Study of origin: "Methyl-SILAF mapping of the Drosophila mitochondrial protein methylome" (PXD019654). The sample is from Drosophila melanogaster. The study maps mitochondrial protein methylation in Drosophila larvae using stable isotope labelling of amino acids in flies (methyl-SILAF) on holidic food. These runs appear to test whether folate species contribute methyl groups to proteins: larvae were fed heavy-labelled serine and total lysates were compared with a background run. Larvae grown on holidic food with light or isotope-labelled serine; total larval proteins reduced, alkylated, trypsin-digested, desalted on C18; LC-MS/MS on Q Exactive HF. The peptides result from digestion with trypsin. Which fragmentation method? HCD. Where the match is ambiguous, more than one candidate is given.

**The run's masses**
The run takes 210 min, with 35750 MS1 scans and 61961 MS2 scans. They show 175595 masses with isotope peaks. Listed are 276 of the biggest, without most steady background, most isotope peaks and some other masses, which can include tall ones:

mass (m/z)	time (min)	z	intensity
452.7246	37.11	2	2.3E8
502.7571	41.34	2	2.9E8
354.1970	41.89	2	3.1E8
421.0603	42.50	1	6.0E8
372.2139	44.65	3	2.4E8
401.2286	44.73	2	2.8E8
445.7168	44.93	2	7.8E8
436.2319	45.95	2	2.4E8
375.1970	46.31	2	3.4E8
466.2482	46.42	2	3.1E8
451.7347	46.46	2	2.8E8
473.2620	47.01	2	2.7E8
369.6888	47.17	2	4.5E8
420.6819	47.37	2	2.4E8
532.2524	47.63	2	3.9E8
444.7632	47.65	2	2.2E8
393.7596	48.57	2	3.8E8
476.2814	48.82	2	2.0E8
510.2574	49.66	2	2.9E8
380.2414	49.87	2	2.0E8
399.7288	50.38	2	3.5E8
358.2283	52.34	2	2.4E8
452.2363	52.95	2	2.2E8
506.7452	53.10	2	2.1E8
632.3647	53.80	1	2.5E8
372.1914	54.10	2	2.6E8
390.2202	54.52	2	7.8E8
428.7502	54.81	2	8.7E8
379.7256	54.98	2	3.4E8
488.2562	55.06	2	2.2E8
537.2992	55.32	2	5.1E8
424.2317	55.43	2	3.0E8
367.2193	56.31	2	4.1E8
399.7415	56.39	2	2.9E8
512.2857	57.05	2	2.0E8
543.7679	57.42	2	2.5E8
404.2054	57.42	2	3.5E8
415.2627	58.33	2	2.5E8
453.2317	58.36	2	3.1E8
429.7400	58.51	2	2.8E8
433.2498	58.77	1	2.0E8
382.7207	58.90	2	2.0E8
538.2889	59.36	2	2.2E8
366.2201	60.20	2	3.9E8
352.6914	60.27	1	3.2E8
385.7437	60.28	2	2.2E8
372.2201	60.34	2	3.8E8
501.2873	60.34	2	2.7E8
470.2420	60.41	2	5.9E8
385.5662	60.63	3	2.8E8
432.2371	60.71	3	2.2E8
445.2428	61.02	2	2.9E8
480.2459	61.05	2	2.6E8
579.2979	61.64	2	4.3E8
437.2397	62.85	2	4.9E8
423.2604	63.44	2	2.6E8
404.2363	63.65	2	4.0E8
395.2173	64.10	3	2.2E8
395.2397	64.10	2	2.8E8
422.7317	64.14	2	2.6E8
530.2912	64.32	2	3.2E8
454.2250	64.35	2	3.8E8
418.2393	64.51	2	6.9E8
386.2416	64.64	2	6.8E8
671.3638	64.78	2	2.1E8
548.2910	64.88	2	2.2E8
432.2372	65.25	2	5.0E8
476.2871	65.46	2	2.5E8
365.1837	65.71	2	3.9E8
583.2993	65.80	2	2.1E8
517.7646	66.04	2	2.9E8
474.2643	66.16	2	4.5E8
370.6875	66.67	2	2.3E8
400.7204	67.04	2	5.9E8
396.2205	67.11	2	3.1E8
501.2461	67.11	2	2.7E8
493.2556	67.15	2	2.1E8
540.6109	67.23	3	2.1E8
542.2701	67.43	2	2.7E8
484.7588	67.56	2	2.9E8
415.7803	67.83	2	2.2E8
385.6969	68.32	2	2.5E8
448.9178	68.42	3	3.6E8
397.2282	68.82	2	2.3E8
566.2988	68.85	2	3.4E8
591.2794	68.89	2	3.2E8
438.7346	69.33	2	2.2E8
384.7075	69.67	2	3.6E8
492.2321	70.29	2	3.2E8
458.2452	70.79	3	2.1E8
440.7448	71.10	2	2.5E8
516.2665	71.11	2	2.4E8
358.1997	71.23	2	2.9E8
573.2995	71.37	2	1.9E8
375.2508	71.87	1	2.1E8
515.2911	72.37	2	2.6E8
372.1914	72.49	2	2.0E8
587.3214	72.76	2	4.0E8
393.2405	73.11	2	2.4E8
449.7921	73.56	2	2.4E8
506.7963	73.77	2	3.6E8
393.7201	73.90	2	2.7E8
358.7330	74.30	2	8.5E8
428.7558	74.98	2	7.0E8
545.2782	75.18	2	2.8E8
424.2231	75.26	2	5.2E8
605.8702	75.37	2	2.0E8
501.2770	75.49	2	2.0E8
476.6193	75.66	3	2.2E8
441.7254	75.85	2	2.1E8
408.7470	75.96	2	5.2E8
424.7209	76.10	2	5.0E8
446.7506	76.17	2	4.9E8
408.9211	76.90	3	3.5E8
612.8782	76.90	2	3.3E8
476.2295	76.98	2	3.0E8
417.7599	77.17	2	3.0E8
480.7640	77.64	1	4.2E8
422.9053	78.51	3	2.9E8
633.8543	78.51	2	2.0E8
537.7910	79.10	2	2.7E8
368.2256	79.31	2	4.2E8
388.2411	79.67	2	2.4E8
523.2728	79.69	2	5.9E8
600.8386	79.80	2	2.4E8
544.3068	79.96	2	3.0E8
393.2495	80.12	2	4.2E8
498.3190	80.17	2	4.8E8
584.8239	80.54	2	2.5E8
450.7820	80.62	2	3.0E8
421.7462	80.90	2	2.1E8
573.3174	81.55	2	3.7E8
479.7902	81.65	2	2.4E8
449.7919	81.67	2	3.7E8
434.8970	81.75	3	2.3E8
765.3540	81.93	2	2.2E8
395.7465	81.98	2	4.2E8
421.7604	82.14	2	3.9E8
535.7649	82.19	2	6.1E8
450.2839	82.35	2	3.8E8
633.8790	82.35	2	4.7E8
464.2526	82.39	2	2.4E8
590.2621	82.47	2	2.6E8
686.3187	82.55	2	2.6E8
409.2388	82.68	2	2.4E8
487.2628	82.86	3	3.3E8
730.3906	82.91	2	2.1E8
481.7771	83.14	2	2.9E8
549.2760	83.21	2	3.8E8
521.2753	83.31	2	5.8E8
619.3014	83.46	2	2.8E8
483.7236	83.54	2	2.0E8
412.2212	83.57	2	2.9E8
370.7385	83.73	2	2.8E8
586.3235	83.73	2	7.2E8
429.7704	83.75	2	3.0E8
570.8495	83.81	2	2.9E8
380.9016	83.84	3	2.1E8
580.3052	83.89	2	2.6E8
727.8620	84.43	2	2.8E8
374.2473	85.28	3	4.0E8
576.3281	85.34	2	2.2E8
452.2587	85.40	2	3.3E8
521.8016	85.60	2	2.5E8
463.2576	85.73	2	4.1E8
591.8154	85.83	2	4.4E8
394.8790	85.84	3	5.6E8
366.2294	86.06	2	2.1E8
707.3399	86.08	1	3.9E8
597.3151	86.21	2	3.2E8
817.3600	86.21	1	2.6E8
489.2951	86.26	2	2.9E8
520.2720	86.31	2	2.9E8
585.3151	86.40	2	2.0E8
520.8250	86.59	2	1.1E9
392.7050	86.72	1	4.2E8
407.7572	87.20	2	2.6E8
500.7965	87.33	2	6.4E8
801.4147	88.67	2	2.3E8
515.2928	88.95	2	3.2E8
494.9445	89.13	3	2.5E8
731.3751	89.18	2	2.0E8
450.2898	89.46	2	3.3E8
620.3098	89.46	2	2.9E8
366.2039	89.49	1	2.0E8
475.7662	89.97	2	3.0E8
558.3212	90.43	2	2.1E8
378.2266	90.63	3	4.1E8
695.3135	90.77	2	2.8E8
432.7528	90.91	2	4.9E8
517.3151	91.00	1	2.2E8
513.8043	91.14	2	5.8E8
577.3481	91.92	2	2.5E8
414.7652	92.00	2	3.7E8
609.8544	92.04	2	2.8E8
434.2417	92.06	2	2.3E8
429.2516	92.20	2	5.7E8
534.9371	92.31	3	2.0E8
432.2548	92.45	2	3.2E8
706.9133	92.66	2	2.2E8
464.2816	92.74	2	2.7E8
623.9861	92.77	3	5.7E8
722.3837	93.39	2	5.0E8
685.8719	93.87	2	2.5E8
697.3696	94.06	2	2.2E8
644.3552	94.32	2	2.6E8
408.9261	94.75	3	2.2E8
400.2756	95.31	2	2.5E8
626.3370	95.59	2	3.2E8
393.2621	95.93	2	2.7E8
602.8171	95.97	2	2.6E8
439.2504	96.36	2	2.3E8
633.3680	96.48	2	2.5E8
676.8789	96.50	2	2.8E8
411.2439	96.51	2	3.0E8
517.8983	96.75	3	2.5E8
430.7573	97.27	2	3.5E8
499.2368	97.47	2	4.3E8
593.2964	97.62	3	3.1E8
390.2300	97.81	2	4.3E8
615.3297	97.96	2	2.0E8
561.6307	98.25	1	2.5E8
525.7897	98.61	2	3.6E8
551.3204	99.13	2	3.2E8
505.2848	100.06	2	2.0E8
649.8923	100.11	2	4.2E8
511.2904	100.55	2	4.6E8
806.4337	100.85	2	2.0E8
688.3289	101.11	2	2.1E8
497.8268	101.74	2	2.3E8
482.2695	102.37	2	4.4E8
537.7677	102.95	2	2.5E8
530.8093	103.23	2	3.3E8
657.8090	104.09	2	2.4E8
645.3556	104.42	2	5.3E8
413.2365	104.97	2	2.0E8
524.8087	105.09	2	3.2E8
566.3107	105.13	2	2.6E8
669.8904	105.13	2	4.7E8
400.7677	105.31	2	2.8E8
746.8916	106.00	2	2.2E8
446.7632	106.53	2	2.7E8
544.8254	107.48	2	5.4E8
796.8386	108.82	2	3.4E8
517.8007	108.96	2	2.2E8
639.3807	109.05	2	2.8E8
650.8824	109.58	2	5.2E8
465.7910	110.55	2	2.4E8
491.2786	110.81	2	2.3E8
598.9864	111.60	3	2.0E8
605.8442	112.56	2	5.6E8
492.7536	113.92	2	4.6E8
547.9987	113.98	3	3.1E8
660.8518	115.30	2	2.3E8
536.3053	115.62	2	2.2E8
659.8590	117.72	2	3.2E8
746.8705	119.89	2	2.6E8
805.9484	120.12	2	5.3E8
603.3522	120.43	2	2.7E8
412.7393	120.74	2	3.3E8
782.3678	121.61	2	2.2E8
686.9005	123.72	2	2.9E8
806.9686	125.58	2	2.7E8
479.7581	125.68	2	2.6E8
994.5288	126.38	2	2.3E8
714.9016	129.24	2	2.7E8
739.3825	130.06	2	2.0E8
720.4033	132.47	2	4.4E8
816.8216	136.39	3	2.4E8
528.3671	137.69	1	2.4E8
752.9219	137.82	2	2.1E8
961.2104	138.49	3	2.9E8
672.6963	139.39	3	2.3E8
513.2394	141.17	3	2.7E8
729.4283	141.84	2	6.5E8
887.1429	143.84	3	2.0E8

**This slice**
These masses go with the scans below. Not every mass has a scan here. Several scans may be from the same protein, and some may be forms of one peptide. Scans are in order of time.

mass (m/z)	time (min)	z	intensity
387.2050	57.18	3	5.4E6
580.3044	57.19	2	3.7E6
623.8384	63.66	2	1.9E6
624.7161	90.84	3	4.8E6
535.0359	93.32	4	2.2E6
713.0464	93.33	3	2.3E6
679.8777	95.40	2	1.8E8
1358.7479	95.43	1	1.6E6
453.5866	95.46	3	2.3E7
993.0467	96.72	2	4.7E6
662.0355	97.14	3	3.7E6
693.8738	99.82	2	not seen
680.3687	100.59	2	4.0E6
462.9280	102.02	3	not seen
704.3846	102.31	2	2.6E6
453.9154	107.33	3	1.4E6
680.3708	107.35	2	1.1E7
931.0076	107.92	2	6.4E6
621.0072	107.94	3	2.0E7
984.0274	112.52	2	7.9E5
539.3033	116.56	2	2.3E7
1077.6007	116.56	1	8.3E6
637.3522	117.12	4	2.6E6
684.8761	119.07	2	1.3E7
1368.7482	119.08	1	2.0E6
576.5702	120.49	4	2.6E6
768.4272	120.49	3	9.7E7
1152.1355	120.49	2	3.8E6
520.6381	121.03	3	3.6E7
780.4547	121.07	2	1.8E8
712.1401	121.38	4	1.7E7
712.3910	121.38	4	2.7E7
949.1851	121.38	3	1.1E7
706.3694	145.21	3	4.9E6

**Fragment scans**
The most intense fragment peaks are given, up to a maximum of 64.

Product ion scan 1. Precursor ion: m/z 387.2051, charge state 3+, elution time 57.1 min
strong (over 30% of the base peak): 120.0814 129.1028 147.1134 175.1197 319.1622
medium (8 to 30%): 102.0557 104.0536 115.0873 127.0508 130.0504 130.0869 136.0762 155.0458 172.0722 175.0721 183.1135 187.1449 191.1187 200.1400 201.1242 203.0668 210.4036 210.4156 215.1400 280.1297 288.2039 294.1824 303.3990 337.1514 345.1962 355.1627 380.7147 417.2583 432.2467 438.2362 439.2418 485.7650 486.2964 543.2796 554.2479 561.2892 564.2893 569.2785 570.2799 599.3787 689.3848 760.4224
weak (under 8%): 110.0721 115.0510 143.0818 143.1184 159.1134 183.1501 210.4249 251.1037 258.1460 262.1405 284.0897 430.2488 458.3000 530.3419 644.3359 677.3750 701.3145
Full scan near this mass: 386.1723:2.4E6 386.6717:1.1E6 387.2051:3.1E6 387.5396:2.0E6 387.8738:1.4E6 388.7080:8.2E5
Top hit: GNEVAKELGDK
Match probability: 99%
Source protein: 3-hydroxyacyl-CoA dehydrogenase type-2 (scu, O18404)
What each peak is: {"102.0557": "imm. E", "129.1028": "y(1)-H2O+", "130.0869": "y(1)-NH3+", "147.1134": "y(1)+", "155.0458": "b(2)-NH3+", "172.0722": "b(2)+", "262.1405": "y(2)+", "284.0897": "b(3)-NH3+", "319.1622": "y(3)+", "345.1962": "y(6)++", "380.7147": "y(7)++", "430.2488": "y(8)++", "432.2467": "y(4)+", "485.7650": "y(9)-H2O++", "543.2796": "y(5)-H2O+", "561.2892": "y(5)+", "689.3848": "y(6)+", "760.4224": "y(7)+"}

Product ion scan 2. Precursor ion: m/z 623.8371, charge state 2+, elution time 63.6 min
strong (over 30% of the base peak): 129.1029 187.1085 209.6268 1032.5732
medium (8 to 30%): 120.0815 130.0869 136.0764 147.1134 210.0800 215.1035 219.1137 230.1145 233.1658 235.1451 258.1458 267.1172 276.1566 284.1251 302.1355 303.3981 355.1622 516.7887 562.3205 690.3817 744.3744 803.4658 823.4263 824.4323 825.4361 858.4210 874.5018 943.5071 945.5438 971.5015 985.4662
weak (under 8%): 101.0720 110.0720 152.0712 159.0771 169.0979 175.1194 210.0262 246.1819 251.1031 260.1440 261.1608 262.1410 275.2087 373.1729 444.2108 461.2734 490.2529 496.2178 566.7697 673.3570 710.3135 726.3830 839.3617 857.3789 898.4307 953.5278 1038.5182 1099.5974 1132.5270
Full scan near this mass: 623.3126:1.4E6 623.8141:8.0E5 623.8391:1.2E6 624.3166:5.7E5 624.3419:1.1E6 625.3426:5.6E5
Top hit: DVSAALQTAKDK
Match probability: 99%
Source protein: 3-hydroxyacyl-CoA dehydrogenase type-2 (scu, O18404)
What each peak is: {"101.0720": "imm. Q", "129.1029": "y(1)-H2O+", "130.0869": "y(1)-NH3+", "147.1134": "y(1)+", "187.1085": "a(2)+", "215.1035": "b(2)+", "230.1145": "int(SAA)", "258.1458": "int(VSA)", "262.1410": "y(2)+", "284.1251": "b(3)-H2O+", "302.1355": "b(3)+", "355.1622": "b(4)-H2O+", "373.1729": "b(4)+", "444.2108": "b(5)+", "461.2734": "y(4)+", "516.7887": "y(10)++", "562.3205": "y(5)+", "673.3570": "y(6)-NH3+", "690.3817": "y(6)+", "803.4658": "y(7)+", "874.5018": "y(8)+", "945.5438": "y(9)+", "1032.5732": "y(10)+"}
Another precursor seems to contribute: IFSGDHVVDEK [z=2] - b(2)+ 261.1608, y(2)+ 276.1566, y(4)+ 490.2529, y(6)+ 726.3830, y(8)+ 898.4307, y(9)+ 985.4662, y(10)+ 1132.5270

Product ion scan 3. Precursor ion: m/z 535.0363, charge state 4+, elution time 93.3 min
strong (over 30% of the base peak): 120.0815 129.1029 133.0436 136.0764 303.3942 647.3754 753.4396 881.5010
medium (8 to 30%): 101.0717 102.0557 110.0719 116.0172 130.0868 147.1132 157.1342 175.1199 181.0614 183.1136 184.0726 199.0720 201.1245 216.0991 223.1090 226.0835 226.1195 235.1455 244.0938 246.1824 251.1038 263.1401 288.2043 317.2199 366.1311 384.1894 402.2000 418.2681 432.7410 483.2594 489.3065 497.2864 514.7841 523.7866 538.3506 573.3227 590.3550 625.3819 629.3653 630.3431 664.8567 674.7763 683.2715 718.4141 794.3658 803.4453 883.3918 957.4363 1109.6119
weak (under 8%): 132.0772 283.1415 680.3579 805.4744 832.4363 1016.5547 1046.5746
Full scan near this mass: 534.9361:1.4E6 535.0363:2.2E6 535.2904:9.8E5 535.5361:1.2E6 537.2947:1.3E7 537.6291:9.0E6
Top hit: DKFGRLDLTVNC(cam)AGTATAVK
Match probability: 99%
Source protein: 3-hydroxyacyl-CoA dehydrogenase type-2 (scu, O18404)
What each peak is: {"120.0815": "imm. F", "129.1029": "y(1)-H2O+", "130.0868": "y(1)-NH3+", "133.0436": "imm. C(cam)", "147.1132": "y(1)+", "201.1245": "y(4)-NH3++", "216.0991": "b(4)-NH3++", "226.1195": "b(2)-H2O+", "246.1824": "y(2)+", "317.2199": "y(3)+", "418.2681": "y(4)+", "489.3065": "y(5)+", "514.7841": "b(9)-H2O++", "523.7866": "b(9)++", "573.3227": "b(10)++", "590.3550": "y(6)+", "629.3653": "y(7)-H2O+", "630.3431": "b(11)++", "647.3754": "y(7)+", "718.4141": "y(8)+", "832.4363": "b(7)+", "1046.5746": "b(9)+"}

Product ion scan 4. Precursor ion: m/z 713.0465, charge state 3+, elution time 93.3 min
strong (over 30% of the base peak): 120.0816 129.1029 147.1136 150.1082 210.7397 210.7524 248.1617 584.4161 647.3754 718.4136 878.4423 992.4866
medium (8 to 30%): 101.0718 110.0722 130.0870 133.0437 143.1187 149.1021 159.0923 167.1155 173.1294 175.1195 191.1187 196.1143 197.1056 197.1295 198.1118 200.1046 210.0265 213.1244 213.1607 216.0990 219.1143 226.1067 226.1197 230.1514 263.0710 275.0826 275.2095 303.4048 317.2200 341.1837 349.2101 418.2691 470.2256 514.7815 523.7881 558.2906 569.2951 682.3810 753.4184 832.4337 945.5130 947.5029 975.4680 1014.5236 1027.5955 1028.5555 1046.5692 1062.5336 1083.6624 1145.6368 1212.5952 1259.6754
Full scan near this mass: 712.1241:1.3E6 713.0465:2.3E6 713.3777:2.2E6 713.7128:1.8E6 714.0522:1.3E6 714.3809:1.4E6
Same neutral mass as scan 3, at another charge and at about the same time. The peaks in common include scan 3's b(7)+, b(9)+, b(9)++, y(1)+, y(3)+, y(4)+, y(7)+ and y(8)+.
Top hit: DKFGRLDLTVNC(cam)AGTATAVK
Match probability: 99%
Source protein: 3-hydroxyacyl-CoA dehydrogenase type-2 (scu, O18404)
What each peak is: {"120.0816": "imm. F", "129.1029": "y(1)-H2O+", "130.0870": "y(1)-NH3+", "133.0437": "imm. C(cam)", "147.1136": "y(1)+", "216.0990": "b(4)-NH3++", "226.1197": "b(2)-H2O+", "317.2200": "y(3)+", "418.2691": "y(4)+", "514.7815": "b(9)-H2O++", "523.7881": "b(9)++", "647.3754": "y(7)+", "718.4136": "y(8)+", "832.4337": "b(7)+", "878.4423": "y(9)+", "945.5130": "b(8)+", "947.5029": "y(18)++", "975.4680": "y(10)-NH3+", "992.4866": "y(10)+", "1028.5555": "b(9)-H2O+", "1046.5692": "b(9)+", "1145.6368": "b(10)+", "1259.6754": "b(11)+"}

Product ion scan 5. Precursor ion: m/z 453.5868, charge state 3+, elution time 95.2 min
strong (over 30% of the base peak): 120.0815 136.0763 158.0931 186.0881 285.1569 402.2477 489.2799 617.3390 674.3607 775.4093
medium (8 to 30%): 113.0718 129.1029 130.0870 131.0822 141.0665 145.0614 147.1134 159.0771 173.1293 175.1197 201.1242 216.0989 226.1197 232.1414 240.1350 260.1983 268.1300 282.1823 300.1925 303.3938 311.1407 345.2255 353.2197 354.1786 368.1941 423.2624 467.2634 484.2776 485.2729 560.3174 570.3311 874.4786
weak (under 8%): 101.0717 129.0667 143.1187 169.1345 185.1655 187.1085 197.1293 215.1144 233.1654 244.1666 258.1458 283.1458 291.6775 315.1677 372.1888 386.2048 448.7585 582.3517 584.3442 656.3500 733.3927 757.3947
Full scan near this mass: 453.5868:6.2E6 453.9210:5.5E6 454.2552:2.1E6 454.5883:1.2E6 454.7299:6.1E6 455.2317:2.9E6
Top hit: NAVSLVTGGASGLGR
Match probability: 99%
Source protein: 3-hydroxyacyl-CoA dehydrogenase type-2 (scu, O18404)
What each peak is: {"101.0717": "int(GA-CO)", "129.0667": "int(GA)", "131.0822": "int(TG-CO)", "141.0665": "int(TG-H2O)", "145.0614": "int(SG)", "158.0931": "a(2)+", "159.0771": "int(TG)", "173.1293": "int(SL-CO)", "175.1197": "y(1)+", "186.0881": "b(2)+", "187.1085": "int(VS)", "201.1242": "int(SL)", "215.1144": "y(2)-NH3+", "216.0989": "int(TGG)", "232.1414": "y(2)+", "240.1350": "int(AVS-H2O)", "258.1458": "int(AVS)", "268.1300": "b(3)-NH3+", "282.1823": "int(VSL-H2O)", "285.1569": "b(3)+", "300.1925": "int(VSL)", "315.1677": "int(VTGG)", "345.2255": "y(3)+", "354.1786": "b(4)-H2O+", "372.1888": "b(4)+", "402.2477": "y(4)+", "467.2634": "b(5)-H2O+", "485.2729": "b(5)+", "489.2799": "y(5)+", "560.3174": "y(6)+", "584.3442": "b(6)+", "617.3390": "y(7)+", "656.3500": "y(8)-H2O+", "674.3607": "y(8)+", "757.3947": "y(9)-H2O+", "775.4093": "y(9)+", "874.4786": "y(10)+"}

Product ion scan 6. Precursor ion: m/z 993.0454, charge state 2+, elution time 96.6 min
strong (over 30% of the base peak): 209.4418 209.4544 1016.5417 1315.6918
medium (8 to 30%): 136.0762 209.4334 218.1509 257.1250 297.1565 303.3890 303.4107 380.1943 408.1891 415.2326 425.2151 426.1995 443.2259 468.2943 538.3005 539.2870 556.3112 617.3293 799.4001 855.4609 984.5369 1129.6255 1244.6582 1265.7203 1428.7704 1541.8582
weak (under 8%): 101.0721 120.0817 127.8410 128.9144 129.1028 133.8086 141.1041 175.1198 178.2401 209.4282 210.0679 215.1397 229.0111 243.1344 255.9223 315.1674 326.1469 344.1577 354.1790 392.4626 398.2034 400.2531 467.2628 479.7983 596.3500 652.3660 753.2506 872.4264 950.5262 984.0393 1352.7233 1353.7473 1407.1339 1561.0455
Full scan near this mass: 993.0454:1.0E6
Top hit: QGASVILADLPSSKGNEVAK picked at isotope +1
Match probability: 99%
Source protein: 3-hydroxyacyl-CoA dehydrogenase type-2 (scu, O18404)
What each peak is: {"101.0721": "a(1)+", "129.1028": "y(1)-H2O+", "218.1509": "y(2)+", "257.1250": "b(3)+", "315.1674": "int(GASV)", "326.1469": "b(4)-H2O+", "344.1577": "b(4)+", "415.2326": "a(5)+", "425.2151": "b(5)-H2O+", "426.1995": "b(5)-NH3+", "443.2259": "b(5)+", "538.3005": "b(6)-H2O+", "539.2870": "b(6)-NH3+", "556.3112": "b(6)+", "617.3293": "y(6)+", "652.3660": "b(7)-NH3+", "855.4609": "b(9)+", "950.5262": "b(10)-H2O+", "1016.5417": "y(10)+", "1129.6255": "y(11)+", "1244.6582": "y(12)+", "1315.6918": "y(13)+", "1428.7704": "y(14)+", "1541.8582": "y(15)+"}

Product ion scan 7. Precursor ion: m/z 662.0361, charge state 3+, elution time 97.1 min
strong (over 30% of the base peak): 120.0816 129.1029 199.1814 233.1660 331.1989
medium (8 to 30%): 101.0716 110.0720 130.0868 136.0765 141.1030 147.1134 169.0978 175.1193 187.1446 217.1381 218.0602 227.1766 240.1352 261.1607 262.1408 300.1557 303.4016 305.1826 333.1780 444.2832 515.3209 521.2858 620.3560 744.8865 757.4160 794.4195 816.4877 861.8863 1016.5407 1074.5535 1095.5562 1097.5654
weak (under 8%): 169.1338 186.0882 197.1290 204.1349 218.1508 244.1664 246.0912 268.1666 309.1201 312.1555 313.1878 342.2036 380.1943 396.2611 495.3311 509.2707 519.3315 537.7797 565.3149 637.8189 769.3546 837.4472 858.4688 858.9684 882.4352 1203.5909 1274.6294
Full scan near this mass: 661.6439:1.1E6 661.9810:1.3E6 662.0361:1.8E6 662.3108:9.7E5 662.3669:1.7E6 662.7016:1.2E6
Top hit: APVKVTLAEGPYHVAQFR picked at isotope +1
Match probability: 90%
Source protein: Dynamin-like GTPase OPA1, mitochondrial (opa1-like-RA, E8NH94)
What each peak is: {"101.0716": "imm. Q", "110.0720": "imm. H", "120.0816": "imm. F", "136.0765": "imm. Y", "141.1030": "a(2)+", "169.0978": "b(2)+", "175.1193": "y(1)+", "268.1666": "b(3)+", "396.2611": "b(4)+", "495.3311": "b(5)+", "509.2707": "y(8)++", "521.2858": "y(4)+", "537.7797": "y(9)++", "620.3560": "y(5)+", "637.8189": "y(11)++", "744.8865": "y(13)++", "757.4160": "y(6)+", "794.4195": "y(14)++", "858.4688": "y(15)++", "858.9684": "y(15)++ isotope", "1074.5535": "y(9)+", "1203.5909": "y(10)+", "1274.6294": "y(11)+"}

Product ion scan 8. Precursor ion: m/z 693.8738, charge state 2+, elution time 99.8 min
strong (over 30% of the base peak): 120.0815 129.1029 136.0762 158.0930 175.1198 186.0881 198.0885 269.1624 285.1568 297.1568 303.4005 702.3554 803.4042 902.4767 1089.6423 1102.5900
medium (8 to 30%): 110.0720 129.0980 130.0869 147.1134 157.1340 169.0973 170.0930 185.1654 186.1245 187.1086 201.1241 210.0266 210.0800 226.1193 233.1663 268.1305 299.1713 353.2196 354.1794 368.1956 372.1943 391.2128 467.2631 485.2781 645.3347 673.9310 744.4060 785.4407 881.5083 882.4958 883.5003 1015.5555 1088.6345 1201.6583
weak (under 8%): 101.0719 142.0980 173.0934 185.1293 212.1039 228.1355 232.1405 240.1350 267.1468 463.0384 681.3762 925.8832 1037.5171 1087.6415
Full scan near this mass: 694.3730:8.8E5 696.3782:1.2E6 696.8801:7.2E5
Relative to scan 5, the neutral mass is about 27.99 Da heavier. Shared peaks include scan 5's b(2)+, b(3)+, b(5)+, y(1)+ and y(2)+. Moved by the same mass: that scan's y(7)+ to 645.3347, y(8)+ to 702.3554, y(9)+ to 803.4042, y(10)+ to 902.4767.
Top hit: NAVSLVTGGAS(fo)GLGR
Match probability: 85%
Source protein: 3-hydroxyacyl-CoA dehydrogenase type-2 (scu, O18404)
What each peak is: {"158.0930": "a(2)+", "175.1198": "y(1)+", "186.0881": "b(2)+", "228.1355": "int(GLG)", "232.1405": "y(2)+", "267.1468": "b(3)-H2O+", "268.1305": "b(3)-NH3+", "285.1568": "b(3)+", "354.1794": "b(4)-H2O+", "467.2631": "b(5)-H2O+", "485.2781": "b(5)+", "645.3347": "y(7)+", "702.3554": "y(8)+", "803.4042": "y(9)+", "902.4767": "y(10)+", "1015.5555": "y(11)+", "1102.5900": "y(12)+", "1201.6583": "y(13)+"}

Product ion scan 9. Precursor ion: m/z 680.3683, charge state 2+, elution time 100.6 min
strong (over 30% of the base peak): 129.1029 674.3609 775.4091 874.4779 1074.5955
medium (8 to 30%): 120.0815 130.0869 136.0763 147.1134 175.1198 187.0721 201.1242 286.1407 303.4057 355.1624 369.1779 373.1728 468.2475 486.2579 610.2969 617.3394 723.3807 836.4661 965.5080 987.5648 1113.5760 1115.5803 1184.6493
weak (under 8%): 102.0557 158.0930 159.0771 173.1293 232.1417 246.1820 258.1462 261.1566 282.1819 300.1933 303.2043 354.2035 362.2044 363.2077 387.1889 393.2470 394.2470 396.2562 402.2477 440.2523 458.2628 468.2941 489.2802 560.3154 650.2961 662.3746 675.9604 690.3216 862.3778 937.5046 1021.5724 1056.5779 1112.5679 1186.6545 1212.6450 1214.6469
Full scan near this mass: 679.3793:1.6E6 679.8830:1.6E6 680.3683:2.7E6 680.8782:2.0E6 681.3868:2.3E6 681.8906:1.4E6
Against scan 5, this peptide measures about 0.98 Da heavier. Recurring here: scan 5's y(2)+, y(4)+, y(5)+, y(6)+, y(7)+, y(8)+, y(9)+ and y(10)+. Moved by the same mass: scan 5's b(2)+ to 187.0721, b(3)+ to 286.1407, b(4)+ to 373.1728, b(5)+ to 486.2579.
Top hit: N(deam)AVSLVTGGASGLGR
Match probability: 98%
Source protein: 3-hydroxyacyl-CoA dehydrogenase type-2 (scu, O18404)
What each peak is: {"158.0930": "y(1)-NH3+", "159.0771": "a(2)+", "173.1293": "int(SL-CO)", "175.1198": "y(1)+", "187.0721": "b(2)+", "201.1242": "int(SL)", "232.1417": "y(2)+", "258.1462": "a(3)+", "282.1819": "int(VSL-H2O)", "286.1407": "b(3)+", "300.1933": "int(VSL)", "355.1624": "b(4)-H2O+", "373.1728": "b(4)+", "402.2477": "y(4)+", "458.2628": "a(5)+", "468.2475": "b(5)-H2O+", "486.2579": "b(5)+", "489.2802": "y(5)+", "560.3154": "y(6)+", "617.3394": "y(7)+", "674.3609": "y(8)+", "775.4091": "y(9)+", "874.4779": "y(10)+", "987.5648": "y(11)+", "1056.5779": "y(12)-H2O+", "1074.5955": "y(12)+"}

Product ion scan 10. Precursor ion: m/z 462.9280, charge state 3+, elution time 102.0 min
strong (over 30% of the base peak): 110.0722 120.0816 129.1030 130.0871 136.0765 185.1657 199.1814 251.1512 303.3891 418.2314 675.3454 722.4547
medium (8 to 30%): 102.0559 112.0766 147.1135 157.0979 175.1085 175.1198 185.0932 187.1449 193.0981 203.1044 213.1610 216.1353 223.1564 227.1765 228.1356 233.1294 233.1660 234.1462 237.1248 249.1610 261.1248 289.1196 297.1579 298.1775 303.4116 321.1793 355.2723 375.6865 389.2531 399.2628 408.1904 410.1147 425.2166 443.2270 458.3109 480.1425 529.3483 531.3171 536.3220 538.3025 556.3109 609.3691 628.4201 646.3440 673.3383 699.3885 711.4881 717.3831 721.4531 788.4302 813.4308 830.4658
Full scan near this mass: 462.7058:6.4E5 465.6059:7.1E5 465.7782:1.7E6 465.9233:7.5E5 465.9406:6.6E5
Top hit: QGASVILADLPSSK picked at isotope +1
Match probability: 99%
Source protein: 3-hydroxyacyl-CoA dehydrogenase type-2 (scu, O18404)
What each peak is: {"129.1030": "y(1)-H2O+", "130.0871": "y(1)-NH3+", "147.1135": "y(1)+", "216.1353": "y(2)-H2O+", "234.1462": "y(2)+", "298.1775": "int(LPS)", "321.1793": "y(3)+", "418.2314": "y(4)+", "425.2166": "b(5)-H2O+", "443.2270": "b(5)+", "531.3171": "y(5)+", "538.3025": "b(6)-H2O+", "556.3109": "b(6)+", "646.3440": "y(6)+", "717.3831": "y(7)+", "830.4658": "y(8)+"}

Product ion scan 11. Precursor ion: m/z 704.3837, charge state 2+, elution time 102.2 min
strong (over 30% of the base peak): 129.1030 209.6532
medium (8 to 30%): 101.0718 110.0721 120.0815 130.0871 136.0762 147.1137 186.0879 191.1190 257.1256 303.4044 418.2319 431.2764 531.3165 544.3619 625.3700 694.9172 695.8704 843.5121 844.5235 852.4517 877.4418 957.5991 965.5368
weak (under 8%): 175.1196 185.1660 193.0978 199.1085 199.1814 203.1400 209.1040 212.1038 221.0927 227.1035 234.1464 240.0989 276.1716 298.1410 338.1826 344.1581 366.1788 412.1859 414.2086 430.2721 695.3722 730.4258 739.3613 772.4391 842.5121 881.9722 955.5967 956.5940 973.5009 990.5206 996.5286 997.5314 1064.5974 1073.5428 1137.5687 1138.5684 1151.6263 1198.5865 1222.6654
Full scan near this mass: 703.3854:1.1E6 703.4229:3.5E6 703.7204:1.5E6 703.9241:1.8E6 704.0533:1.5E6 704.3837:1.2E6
Top hit: QGASVILADLPSSK and a sodium ion in place of a proton (+21.982 Da), position not fixed by the fragments
Match probability: 90%
Source protein: 3-hydroxyacyl-CoA dehydrogenase type-2 (scu, O18404)
What each peak is: {"101.0718": "a(1)+", "129.1030": "y(1)-H2O+", "130.0871": "y(1)-NH3+", "147.1137": "y(1)+", "186.0879": "b(2)+", "234.1464": "y(2)+", "240.0989": "b(3)-NH3+", "257.1256": "b(3)+", "344.1581": "b(4)+", "418.2319": "y(4)+", "531.3165": "y(5)+", "695.3722": "precursor-H2O++", "695.8704": "precursor-NH3++", "739.3613": "y(7)+", "852.4517": "y(8)+", "877.4418": "b(9)+", "965.5368": "y(9)+", "973.5009": "b(10)-NH3+", "990.5206": "b(10)+", "1064.5974": "y(10)+", "1151.6263": "y(11)+", "1222.6654": "y(12)+"}

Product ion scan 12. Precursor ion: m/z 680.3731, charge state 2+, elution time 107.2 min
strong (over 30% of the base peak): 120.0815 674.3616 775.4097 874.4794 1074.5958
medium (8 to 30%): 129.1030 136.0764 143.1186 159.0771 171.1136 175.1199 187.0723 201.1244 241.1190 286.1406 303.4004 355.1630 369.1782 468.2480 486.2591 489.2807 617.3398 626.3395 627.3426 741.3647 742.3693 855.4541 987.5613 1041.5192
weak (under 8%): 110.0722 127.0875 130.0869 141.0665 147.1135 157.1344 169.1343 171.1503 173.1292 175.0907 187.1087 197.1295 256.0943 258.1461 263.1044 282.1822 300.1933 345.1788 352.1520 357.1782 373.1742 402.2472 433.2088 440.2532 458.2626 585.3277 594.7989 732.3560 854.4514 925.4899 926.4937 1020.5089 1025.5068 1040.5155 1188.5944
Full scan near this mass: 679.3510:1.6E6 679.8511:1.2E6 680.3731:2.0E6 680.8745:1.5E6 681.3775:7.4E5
Same precursor as scan 9, but 7 min later. Recurring here: scan 9's y(4)+, y(5)+, y(7)+, y(8)+, y(9)+, y(10)+, y(11)+ and y(12)+.
Top hit: N(deam)AVSLVTGGASGLGR
Match probability: 90%
Source protein: 3-hydroxyacyl-CoA dehydrogenase type-2 (scu, O18404)
What each peak is: {"143.1186": "int(AV-CO)", "159.0771": "a(2)+", "171.1136": "int(AV)", "173.1292": "int(SL-CO)", "175.1199": "y(1)+", "187.0723": "b(2)+", "187.1087": "int(VS)", "201.1244": "int(SL)", "258.1461": "a(3)+", "282.1822": "int(VSL-H2O)", "286.1406": "b(3)+", "300.1933": "int(VSL)", "345.1788": "a(4)+", "355.1630": "b(4)-H2O+", "373.1742": "b(4)+", "402.2472": "y(4)+", "458.2626": "a(5)+", "468.2480": "b(5)-H2O+", "486.2591": "b(5)+", "489.2807": "y(5)+", "585.3277": "b(6)+", "617.3398": "y(7)+", "674.3616": "y(8)+", "775.4097": "y(9)+", "874.4794": "y(10)+", "987.5613": "y(11)+", "1074.5958": "y(12)+"}

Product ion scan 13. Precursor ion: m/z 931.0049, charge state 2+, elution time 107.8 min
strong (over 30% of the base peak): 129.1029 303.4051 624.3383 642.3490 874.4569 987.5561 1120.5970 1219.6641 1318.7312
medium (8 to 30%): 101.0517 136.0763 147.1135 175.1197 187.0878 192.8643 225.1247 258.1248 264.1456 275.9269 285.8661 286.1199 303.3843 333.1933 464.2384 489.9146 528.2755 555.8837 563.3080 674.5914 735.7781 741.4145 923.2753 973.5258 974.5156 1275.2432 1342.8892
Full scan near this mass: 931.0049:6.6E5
Top hit: ELGDKVVFVPVDVTSEK
Match probability: 99%
Source protein: 3-hydroxyacyl-CoA dehydrogenase type-2 (scu, O18404)
What each peak is: {"129.1029": "y(1)-H2O+", "147.1135": "y(1)+", "225.1247": "b(2)-H2O+", "464.2384": "y(4)+", "563.3080": "y(5)+", "624.3383": "b(6)-H2O+", "642.3490": "b(6)+", "741.4145": "b(7)+", "874.4569": "y(8)+", "973.5258": "y(9)+", "987.5561": "b(9)+", "1120.5970": "y(10)+", "1219.6641": "y(11)+", "1318.7312": "y(12)+"}

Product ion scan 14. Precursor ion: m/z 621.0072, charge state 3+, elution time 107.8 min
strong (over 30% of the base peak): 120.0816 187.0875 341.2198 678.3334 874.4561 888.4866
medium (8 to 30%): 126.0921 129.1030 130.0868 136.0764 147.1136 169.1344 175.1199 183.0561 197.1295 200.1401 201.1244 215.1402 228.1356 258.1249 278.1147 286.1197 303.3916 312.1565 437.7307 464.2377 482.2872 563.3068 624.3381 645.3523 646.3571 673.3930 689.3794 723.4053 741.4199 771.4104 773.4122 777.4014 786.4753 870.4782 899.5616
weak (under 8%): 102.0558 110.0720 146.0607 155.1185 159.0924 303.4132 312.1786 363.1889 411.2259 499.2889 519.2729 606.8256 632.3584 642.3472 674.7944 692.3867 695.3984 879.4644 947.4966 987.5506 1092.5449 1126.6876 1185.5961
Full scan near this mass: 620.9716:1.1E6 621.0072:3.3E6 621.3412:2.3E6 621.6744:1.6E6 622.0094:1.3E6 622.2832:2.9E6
Same neutral mass as scan 13, at another charge and at about the same time. Recurring here: scan 13's b(6)+, b(7)+, b(9)+, y(1)+, y(4)+, y(5)+ and y(8)+.
Top hit: ELGDKVVFVPVDVTSEK
Match probability: 99%
Source protein: 3-hydroxyacyl-CoA dehydrogenase type-2 (scu, O18404)
What each peak is: {"102.0558": "a(1)+", "120.0816": "imm. F", "129.1030": "y(1)-H2O+", "130.0868": "y(1)-NH3+", "147.1136": "y(1)+", "169.1344": "int(VP-CO)", "197.1295": "int(VP)", "201.1244": "int(VT)", "215.1402": "a(2)+", "312.1565": "int(PVD)", "363.1889": "y(3)+", "411.2259": "int(VPVD)", "437.7307": "y(8)++", "464.2377": "y(4)+", "563.3068": "y(5)+", "624.3381": "b(6)-H2O+", "642.3472": "b(6)+", "678.3334": "y(6)+", "723.4053": "b(7)-H2O+", "741.4199": "b(7)+", "777.4014": "y(7)+", "870.4782": "b(8)-H2O+", "874.4561": "y(8)+", "888.4866": "b(8)+", "987.5506": "b(9)+"}

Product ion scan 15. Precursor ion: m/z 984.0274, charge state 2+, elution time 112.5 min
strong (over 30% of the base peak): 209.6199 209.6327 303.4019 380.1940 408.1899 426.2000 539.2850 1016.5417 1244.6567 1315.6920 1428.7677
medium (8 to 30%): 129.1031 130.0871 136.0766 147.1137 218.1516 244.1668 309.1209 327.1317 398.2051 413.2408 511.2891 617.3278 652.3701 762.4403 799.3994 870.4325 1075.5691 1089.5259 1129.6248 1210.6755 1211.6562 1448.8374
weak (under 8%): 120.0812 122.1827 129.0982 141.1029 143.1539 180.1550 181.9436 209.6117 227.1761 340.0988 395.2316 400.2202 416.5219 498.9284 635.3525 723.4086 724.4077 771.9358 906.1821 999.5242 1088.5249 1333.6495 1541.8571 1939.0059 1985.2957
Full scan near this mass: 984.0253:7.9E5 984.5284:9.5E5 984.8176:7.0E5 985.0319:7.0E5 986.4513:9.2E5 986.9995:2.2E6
Top hit: (pyro)-QGASVILADLPSSKGNEVAK
Match probability: 99%
Source protein: 3-hydroxyacyl-CoA dehydrogenase type-2 (scu, O18404)
What each peak is: {"129.1031": "y(1)-H2O+", "130.0871": "y(1)-NH3+", "147.1137": "y(1)+", "218.1516": "y(2)+", "227.1761": "int(IL)", "309.1209": "b(4)-H2O+", "327.1317": "b(4)+", "398.2051": "a(5)+", "400.2202": "int(PSSK)", "408.1899": "b(5)-H2O+", "413.2408": "int(ILAD)", "426.2000": "b(5)+", "511.2891": "a(6)+", "539.2850": "b(6)+", "617.3278": "y(6)+", "652.3701": "b(7)+", "723.4086": "b(8)+", "999.5242": "y(10)-NH3+", "1016.5417": "y(10)+", "1129.6248": "y(11)+", "1244.6567": "y(12)+", "1315.6920": "y(13)+", "1428.7677": "y(14)+", "1541.8571": "y(15)+"}

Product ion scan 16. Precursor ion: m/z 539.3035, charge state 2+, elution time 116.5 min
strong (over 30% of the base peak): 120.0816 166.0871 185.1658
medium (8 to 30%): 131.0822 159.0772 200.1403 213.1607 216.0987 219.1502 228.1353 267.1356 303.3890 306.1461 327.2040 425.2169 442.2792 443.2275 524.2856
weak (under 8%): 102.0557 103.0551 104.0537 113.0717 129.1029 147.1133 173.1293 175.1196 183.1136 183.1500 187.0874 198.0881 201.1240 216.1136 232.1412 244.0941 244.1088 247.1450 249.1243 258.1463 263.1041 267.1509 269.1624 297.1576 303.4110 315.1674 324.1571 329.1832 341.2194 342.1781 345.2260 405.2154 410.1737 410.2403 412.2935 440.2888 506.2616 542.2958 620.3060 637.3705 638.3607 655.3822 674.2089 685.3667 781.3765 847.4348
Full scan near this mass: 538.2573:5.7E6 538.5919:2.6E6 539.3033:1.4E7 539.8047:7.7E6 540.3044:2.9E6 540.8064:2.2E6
Top hit: VININTVGTF
Match probability: 99%
Source protein: 3-hydroxyacyl-CoA dehydrogenase type-2 (scu, O18404)
What each peak is: {"120.0816": "imm. F", "131.0822": "int(GT-CO)", "159.0772": "int(GT)", "166.0871": "y(1)+", "173.1293": "int(TV-CO)", "183.1136": "int(TV-H2O)", "185.1658": "a(2)+", "198.0881": "int(NT-H2O)", "200.1403": "int(IN-CO)", "201.1240": "int(TV)", "213.1607": "b(2)+", "216.0987": "int(NT)", "228.1353": "int(IN)", "249.1243": "y(2)-H2O+", "258.1463": "int(TVG)", "267.1356": "y(2)+", "297.1576": "int(NTV-H2O)", "306.1461": "y(3)-H2O+", "315.1674": "int(NTV)", "324.1571": "y(3)+", "327.2040": "b(3)+", "329.1832": "int(INT)", "341.2194": "int(INI)", "342.1781": "int(NIN)", "405.2154": "y(4)-H2O+", "412.2935": "a(4)+", "440.2888": "b(4)+", "443.2275": "int(NINT)", "506.2616": "y(5)-H2O+", "620.3060": "y(6)-H2O+", "637.3705": "b(6)-H2O+", "655.3822": "b(6)+", "847.4348": "y(8)-H2O+"}

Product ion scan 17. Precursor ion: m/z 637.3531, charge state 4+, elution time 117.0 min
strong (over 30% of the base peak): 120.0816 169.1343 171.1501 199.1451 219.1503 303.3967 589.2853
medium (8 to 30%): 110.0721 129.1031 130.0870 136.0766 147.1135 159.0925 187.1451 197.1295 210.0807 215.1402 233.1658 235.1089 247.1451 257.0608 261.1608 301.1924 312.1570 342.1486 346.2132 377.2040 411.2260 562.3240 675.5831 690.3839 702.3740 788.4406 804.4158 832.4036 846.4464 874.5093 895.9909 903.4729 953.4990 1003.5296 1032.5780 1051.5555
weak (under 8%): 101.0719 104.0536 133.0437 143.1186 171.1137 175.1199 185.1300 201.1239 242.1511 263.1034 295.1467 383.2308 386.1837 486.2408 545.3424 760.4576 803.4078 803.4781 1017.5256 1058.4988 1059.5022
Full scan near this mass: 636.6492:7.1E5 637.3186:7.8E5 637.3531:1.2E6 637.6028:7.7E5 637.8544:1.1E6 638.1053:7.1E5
Against scan 2, the neutral mass is about 1299.72 Da heavier. The peaks in common include scan 2's y(1)+, y(5)+, y(6)+, y(7)+, y(8)+ and y(10)+.
Top hit: VVFVPVDVTSEKDVSAALQTAKDK
Match probability: 99%
Source protein: 3-hydroxyacyl-CoA dehydrogenase type-2 (scu, O18404)
What each peak is: {"101.0719": "imm. Q", "120.0816": "imm. F", "129.1031": "y(1)-H2O+", "130.0870": "y(1)-NH3+", "147.1135": "y(1)+", "171.1501": "a(2)+", "199.1451": "b(2)+", "312.1570": "int(PVD)", "346.2132": "b(3)+", "411.2260": "int(VPVD)", "562.3240": "y(5)+", "690.3839": "y(6)+", "803.4781": "y(7)+", "846.4464": "y(16)++", "874.5093": "y(8)+", "895.9909": "y(17)++", "953.4990": "y(18)++", "1032.5780": "y(10)+", "1051.5555": "y(20)++"}

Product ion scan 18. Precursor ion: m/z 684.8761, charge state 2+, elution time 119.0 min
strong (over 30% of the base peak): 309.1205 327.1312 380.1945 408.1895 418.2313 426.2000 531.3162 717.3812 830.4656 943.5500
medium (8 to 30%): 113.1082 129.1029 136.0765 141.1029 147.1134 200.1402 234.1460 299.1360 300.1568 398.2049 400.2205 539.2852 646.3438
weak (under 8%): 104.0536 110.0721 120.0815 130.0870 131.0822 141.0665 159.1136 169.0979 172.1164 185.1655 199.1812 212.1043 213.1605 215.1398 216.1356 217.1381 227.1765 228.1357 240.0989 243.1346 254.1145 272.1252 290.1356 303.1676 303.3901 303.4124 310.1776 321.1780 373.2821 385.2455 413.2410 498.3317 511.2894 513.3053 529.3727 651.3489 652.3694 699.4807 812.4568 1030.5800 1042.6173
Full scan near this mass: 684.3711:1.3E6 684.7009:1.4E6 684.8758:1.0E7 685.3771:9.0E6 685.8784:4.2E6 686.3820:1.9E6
Against scan 15, this peptide measures about 598.30 Da lighter. Shared peaks include scan 15's b(4)+, b(5)+, b(6)+, b(7)+ and y(1)+. Shifted by that mass: that scan's y(10)+ to 418.2313 (y(4)+ here), y(11)+ to 531.3162 (y(5)+ here), y(12)+ to 646.3438 (y(6)+ here), y(13)+ to 717.3812 (y(7)+ here), y(14)+ to 830.4656 (y(8)+ here).
Top hit: (pyro)-QGASVILADLPSSK
Match probability: 99%
Source protein: 3-hydroxyacyl-CoA dehydrogenase type-2 (scu, O18404)
What each peak is: {"129.1029": "y(1)-H2O+", "130.0870": "y(1)-NH3+", "141.0665": "a(2)+", "147.1134": "y(1)+", "185.1655": "int(VI-CO)", "199.1812": "int(IL-CO)", "212.1043": "a(3)+", "213.1605": "int(VI)", "216.1356": "y(2)-H2O+", "227.1765": "int(IL)", "234.1460": "y(2)+", "240.0989": "b(3)+", "254.1145": "int(PSS-H2O)", "272.1252": "int(PSS)", "299.1360": "a(4)+", "300.1568": "int(LAD)", "303.1676": "y(3)-H2O+", "309.1205": "b(4)-H2O+", "321.1780": "y(3)+", "327.1312": "b(4)+", "398.2049": "a(5)+", "400.2205": "y(4)-H2O+", "408.1895": "b(5)-H2O+", "413.2410": "int(ILAD)", "418.2313": "y(4)+", "426.2000": "b(5)+", "511.2894": "a(6)+", "513.3053": "y(5)-H2O+", "531.3162": "y(5)+", "539.2852": "b(6)+", "646.3438": "y(6)+", "652.3694": "b(7)+", "717.3812": "y(7)+", "812.4568": "y(8)-H2O+", "830.4656": "y(8)+", "943.5500": "y(9)+", "1042.6173": "y(10)+"}

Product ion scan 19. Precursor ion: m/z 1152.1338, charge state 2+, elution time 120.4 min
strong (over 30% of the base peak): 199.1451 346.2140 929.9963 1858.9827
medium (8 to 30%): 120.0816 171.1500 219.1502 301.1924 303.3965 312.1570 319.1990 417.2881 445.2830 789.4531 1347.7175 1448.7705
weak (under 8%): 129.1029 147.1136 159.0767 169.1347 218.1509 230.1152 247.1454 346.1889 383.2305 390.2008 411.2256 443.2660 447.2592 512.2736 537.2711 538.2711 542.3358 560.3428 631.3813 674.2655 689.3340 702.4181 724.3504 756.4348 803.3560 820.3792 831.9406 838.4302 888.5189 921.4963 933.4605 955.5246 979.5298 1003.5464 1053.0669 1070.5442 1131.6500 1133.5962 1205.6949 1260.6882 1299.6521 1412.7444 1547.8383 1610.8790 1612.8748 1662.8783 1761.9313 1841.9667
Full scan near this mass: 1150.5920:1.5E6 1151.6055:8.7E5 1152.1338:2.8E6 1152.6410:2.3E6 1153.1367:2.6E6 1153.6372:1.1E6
Relative to scan 17, this peptide measures about 243.13 Da lighter. The peaks in common include that scan's b(2)+, b(3)+ and y(1)+. Moved by the same mass: scan 17's y(5)+ to 319.1990 (y(3)+ here), y(6)+ to 447.2592 (y(4)+ here), y(7)+ to 560.3428 (y(5)+ here), y(8)+ to 631.3813 (y(6)+ here), y(10)+ to 789.4531 (y(8)+ here).
Top hit: VVFVPVDVTSEKDVSAALQTAK
Match probability: 99%
Source protein: 3-hydroxyacyl-CoA dehydrogenase type-2 (scu, O18404)
What each peak is: {"120.0816": "imm. F", "129.1029": "y(1)-H2O+", "147.1136": "y(1)+", "159.0767": "int(SA)", "171.1500": "a(2)+", "199.1451": "b(2)+", "218.1509": "y(2)+", "219.1502": "int(VF-CO)", "230.1152": "int(QT)", "247.1454": "int(VF)", "301.1924": "y(3)-H2O+", "312.1570": "int(PVD)", "319.1990": "y(3)+", "346.2140": "b(3)+", "411.2256": "int(VPVD)", "417.2881": "a(4)+", "443.2660": "int(VFVP)", "445.2830": "b(4)+", "447.2592": "y(4)+", "512.2736": "int(PVDVT)", "542.3358": "b(5)+", "560.3428": "y(5)+", "631.3813": "y(6)+", "702.4181": "y(7)+", "756.4348": "b(7)+", "789.4531": "y(8)+", "831.9406": "y(16)++", "888.5189": "y(9)+", "929.9963": "y(18)++", "979.5298": "y(19)++", "1003.5464": "y(10)+", "1053.0669": "y(20)++", "1131.6500": "y(11)+", "1260.6882": "y(12)+", "1347.7175": "y(13)+", "1448.7705": "y(14)+", "1547.8383": "y(15)+", "1761.9313": "y(17)+", "1841.9667": "y(18)-NH3+", "1858.9827": "y(18)+"}

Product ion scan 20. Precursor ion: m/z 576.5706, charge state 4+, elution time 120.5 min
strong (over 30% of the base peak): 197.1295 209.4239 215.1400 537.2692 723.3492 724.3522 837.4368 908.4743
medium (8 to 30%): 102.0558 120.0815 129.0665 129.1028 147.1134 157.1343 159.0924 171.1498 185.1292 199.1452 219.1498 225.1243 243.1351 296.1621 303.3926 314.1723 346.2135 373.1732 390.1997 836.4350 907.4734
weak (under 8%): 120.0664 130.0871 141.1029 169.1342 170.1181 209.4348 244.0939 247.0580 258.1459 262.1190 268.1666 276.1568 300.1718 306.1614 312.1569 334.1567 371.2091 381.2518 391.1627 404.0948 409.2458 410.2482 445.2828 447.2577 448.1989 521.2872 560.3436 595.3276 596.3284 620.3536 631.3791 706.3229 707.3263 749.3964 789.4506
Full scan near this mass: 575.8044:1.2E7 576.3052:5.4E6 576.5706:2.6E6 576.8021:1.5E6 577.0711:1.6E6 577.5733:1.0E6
Same neutral mass as scan 19, in a different charge state and at about the same time. The peaks in common include scan 19's b(2)+, b(3)+, b(4)+, y(1)+, y(4)+, y(5)+, y(6)+ and y(8)+.
Top hit: VVFVPVDVTSEKDVSAALQTAK
Match probability: 90%
Source protein: 3-hydroxyacyl-CoA dehydrogenase type-2 (scu, O18404)
What each peak is: {"102.0558": "imm. E", "120.0815": "imm. F", "129.1028": "y(1)-H2O+", "130.0871": "y(1)-NH3+", "147.1134": "y(1)+", "171.1498": "a(2)+", "199.1452": "b(2)+", "346.2135": "b(3)+", "445.2828": "b(4)+", "447.2577": "y(4)+", "560.3436": "y(5)+", "631.3791": "y(6)+", "749.3964": "b(14)-NH3++", "789.4506": "y(8)+"}

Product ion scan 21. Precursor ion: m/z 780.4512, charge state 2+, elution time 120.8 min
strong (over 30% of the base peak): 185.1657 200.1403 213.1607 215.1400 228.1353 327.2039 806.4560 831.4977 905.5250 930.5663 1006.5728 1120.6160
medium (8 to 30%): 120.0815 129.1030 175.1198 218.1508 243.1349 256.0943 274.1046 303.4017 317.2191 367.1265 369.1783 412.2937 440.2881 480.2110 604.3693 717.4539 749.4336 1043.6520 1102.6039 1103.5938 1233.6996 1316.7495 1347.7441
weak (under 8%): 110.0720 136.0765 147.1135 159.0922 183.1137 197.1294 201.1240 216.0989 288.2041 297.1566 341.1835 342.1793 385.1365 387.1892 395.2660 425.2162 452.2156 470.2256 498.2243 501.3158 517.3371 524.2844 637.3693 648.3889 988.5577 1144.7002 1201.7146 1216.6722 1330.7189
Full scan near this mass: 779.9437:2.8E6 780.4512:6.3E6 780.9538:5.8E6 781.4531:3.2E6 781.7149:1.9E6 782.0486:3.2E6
Against scan 16, the neutral mass is about 482.30 Da heavier. The peaks in common include scan 16's b(2)+, b(3)+ and b(4)+. Shifted by that mass: scan 16's y(1)+ to 648.3889 (y(5)+ here), y(2)+ to 749.4336 (y(6)+ here), y(3)+ to 806.4560 (y(7)+ here).
Top hit: VININTVGTFNVIR
Match probability: 99%
Source protein: 3-hydroxyacyl-CoA dehydrogenase type-2 (scu, O18404)
What each peak is: {"120.0815": "imm. F", "175.1198": "y(1)+", "183.1137": "int(TV-H2O)", "185.1657": "a(2)+", "200.1403": "int(IN-CO)", "201.1240": "int(TV)", "213.1607": "b(2)+", "216.0989": "int(NT)", "228.1353": "int(IN)", "288.2041": "y(2)+", "327.2039": "b(3)+", "342.1793": "int(NIN)", "412.2937": "a(4)+", "440.2881": "b(4)+", "501.3158": "y(4)+", "637.3693": "b(6)-H2O+", "648.3889": "y(5)+", "749.4336": "y(6)+", "806.4560": "y(7)+", "905.5250": "y(8)+", "988.5577": "y(9)-H2O+", "1006.5728": "y(9)+", "1102.6039": "y(10)-H2O+", "1103.5938": "y(10)-NH3+", "1120.6160": "y(10)+", "1216.6722": "y(11)-NH3+", "1233.6996": "y(11)+", "1330.7189": "y(12)-NH3+", "1347.7441": "y(12)+"}

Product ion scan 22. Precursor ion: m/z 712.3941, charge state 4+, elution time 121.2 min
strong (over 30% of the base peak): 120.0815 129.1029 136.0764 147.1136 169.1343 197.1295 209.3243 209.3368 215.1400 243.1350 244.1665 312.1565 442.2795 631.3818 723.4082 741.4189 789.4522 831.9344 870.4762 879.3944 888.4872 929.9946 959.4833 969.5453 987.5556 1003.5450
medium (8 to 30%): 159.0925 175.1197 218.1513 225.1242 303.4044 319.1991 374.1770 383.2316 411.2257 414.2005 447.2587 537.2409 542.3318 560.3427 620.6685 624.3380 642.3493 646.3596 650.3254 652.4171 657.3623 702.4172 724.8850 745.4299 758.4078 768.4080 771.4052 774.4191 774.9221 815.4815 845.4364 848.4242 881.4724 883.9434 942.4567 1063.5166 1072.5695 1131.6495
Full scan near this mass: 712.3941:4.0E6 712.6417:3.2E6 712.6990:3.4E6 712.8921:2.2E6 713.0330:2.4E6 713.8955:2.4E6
Top hit: ELGDKVVFVPVDVTSEKDVSAALQTAK picked at isotope +1
Match probability: 99%
Source protein: 3-hydroxyacyl-CoA dehydrogenase type-2 (scu, O18404)
What each peak is: {"120.0815": "imm. F", "129.1029": "y(1)-H2O+", "147.1136": "y(1)+", "169.1343": "int(VP-CO)", "197.1295": "int(VP)", "215.1400": "a(2)+", "218.1513": "y(2)+", "225.1242": "b(2)-H2O+", "243.1350": "b(2)+", "312.1565": "int(PVD)", "319.1991": "y(3)+", "411.2257": "int(VPVD)", "447.2587": "y(4)+", "542.3318": "y(5)-H2O+", "560.3427": "y(5)+", "624.3380": "b(6)-H2O+", "631.3818": "y(6)+", "642.3493": "b(6)+", "702.4172": "y(7)+", "723.4082": "b(7)-H2O+", "724.8850": "y(14)++", "741.4189": "b(7)+", "774.4191": "y(15)++", "774.9221": "y(15)++ isotope", "789.4522": "y(8)+", "831.9344": "y(16)++", "870.4762": "b(8)-H2O+", "881.4724": "y(17)++", "888.4872": "b(8)+", "929.9946": "y(18)++", "969.5453": "b(9)-H2O+", "987.5556": "b(9)+", "1003.5450": "y(10)+", "1072.5695": "b(20)++", "1131.6495": "y(11)+"}

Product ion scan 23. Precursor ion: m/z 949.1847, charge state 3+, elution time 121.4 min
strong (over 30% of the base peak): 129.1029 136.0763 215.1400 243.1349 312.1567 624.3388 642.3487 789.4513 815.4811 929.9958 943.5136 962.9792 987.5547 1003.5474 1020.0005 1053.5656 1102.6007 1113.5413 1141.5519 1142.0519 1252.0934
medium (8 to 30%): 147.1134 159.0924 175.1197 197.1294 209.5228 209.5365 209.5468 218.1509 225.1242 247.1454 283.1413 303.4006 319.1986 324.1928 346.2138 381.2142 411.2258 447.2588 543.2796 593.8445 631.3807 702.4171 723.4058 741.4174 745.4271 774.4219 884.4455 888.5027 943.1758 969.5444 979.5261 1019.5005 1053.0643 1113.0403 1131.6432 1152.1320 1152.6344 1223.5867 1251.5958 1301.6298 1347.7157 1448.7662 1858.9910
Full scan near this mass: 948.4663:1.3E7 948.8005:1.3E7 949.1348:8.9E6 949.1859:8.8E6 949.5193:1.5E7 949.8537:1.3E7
Relative to scan 20, the neutral mass is about 542.28 Da heavier. Recurring here: that scan's y(1)+, y(4)+, y(6)+ and y(8)+. Moved by the same mass: scan 20's b(2)+ to 741.4174 (b(7)+ here), b(4)+ to 987.5547 (b(9)+ here).
Top hit: ELGDKVVFVPVDVTSEKDVSAALQTAK
Match probability: 99%
Source protein: 3-hydroxyacyl-CoA dehydrogenase type-2 (scu, O18404)
What each peak is: {"129.1029": "y(1)-H2O+", "147.1134": "y(1)+", "197.1294": "int(VP)", "215.1400": "a(2)+", "218.1509": "y(2)+", "225.1242": "b(2)-H2O+", "243.1349": "b(2)+", "247.1454": "int(VF)", "312.1567": "int(PVD)", "319.1986": "y(3)+", "346.2138": "int(VVF)", "411.2258": "int(VPVD)", "447.2588": "y(4)+", "543.2796": "b(5)+", "624.3388": "b(6)-H2O+", "631.3807": "y(6)+", "642.3487": "b(6)+", "702.4171": "y(7)+", "723.4058": "b(7)-H2O+", "741.4174": "b(7)+", "774.4219": "y(15)++", "789.4513": "y(8)+", "929.9958": "y(18)++", "943.1758": "precursor-H2O+++", "943.5136": "precursor-NH3+++", "969.5444": "b(9)-H2O+", "987.5547": "b(9)+", "1003.5474": "y(10)+", "1053.0643": "y(20)++", "1053.5656": "y(20)++ isotope", "1102.6007": "y(21)++", "1131.6432": "y(11)+", "1152.1320": "y(22)++", "1152.6344": "y(22)++ isotope", "1347.7157": "y(13)+", "1448.7662": "y(14)+", "1858.9910": "y(18)+"}

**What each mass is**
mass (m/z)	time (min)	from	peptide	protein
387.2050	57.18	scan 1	GNEVAKELGDK	scu
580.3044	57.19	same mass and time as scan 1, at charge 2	GNEVAKELGDK	scu
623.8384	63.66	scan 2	DVSAALQTAKDK	scu
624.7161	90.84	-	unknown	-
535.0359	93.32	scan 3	DKFGRLDLTVNC(cam)AGTATAVK	scu
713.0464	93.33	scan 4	DKFGRLDLTVNC(cam)AGTATAVK	scu
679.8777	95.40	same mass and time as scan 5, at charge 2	NAVSLVTGGASGLGR	scu
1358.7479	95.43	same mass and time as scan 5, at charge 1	NAVSLVTGGASGLGR	scu
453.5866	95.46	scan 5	NAVSLVTGGASGLGR	scu
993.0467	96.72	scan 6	QGASVILADLPSSKGNEVAK picked at isotope +1	scu
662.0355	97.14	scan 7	APVKVTLAEGPYHVAQFR picked at isotope +1	opa1-like-RA
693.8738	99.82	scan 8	NAVSLVTGGAS(fo)GLGR	scu
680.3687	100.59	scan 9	N(deam)AVSLVTGGASGLGR	scu
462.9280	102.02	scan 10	QGASVILADLPSSK picked at isotope +1	scu
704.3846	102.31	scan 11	QGASVILADLPSSK, carrying a sodium ion in place of a proton (+21.982 Da) at an undetermined site	scu
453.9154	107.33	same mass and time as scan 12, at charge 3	N(deam)AVSLVTGGASGLGR	scu
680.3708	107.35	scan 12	N(deam)AVSLVTGGASGLGR	scu
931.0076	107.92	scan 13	ELGDKVVFVPVDVTSEK	scu
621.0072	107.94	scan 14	ELGDKVVFVPVDVTSEK	scu
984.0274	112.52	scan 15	(pyro)-QGASVILADLPSSKGNEVAK	scu
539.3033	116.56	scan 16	VININTVGTF	scu
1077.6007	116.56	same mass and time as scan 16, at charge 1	VININTVGTF	scu
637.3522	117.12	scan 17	VVFVPVDVTSEKDVSAALQTAKDK	scu
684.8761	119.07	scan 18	(pyro)-QGASVILADLPSSK	scu
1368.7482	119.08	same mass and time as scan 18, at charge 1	(pyro)-QGASVILADLPSSK	scu
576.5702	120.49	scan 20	VVFVPVDVTSEKDVSAALQTAK	scu
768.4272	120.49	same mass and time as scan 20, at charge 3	VVFVPVDVTSEKDVSAALQTAK	scu
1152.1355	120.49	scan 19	VVFVPVDVTSEKDVSAALQTAK	scu
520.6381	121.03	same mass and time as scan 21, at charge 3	VININTVGTFNVIR	scu
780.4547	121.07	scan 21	VININTVGTFNVIR	scu
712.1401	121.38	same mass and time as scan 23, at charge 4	ELGDKVVFVPVDVTSEKDVSAALQTAK	scu
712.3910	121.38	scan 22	ELGDKVVFVPVDVTSEKDVSAALQTAK picked at isotope +1	scu
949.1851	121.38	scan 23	ELGDKVVFVPVDVTSEKDVSAALQTAK	scu
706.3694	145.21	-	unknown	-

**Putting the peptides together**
- Scans 1, 2, 3, 4, 5, 6, 8, 9, 10, 11, 12, 13, 14, 15, 16, 17, 18, 19, 20, 21, 22 and 23: 12 peptides of 3-hydroxyacyl-CoA dehydrogenase type-2 (scu, O18404). These scans cover residues 4-18, 27-93 and 111-124 of its 255 residues.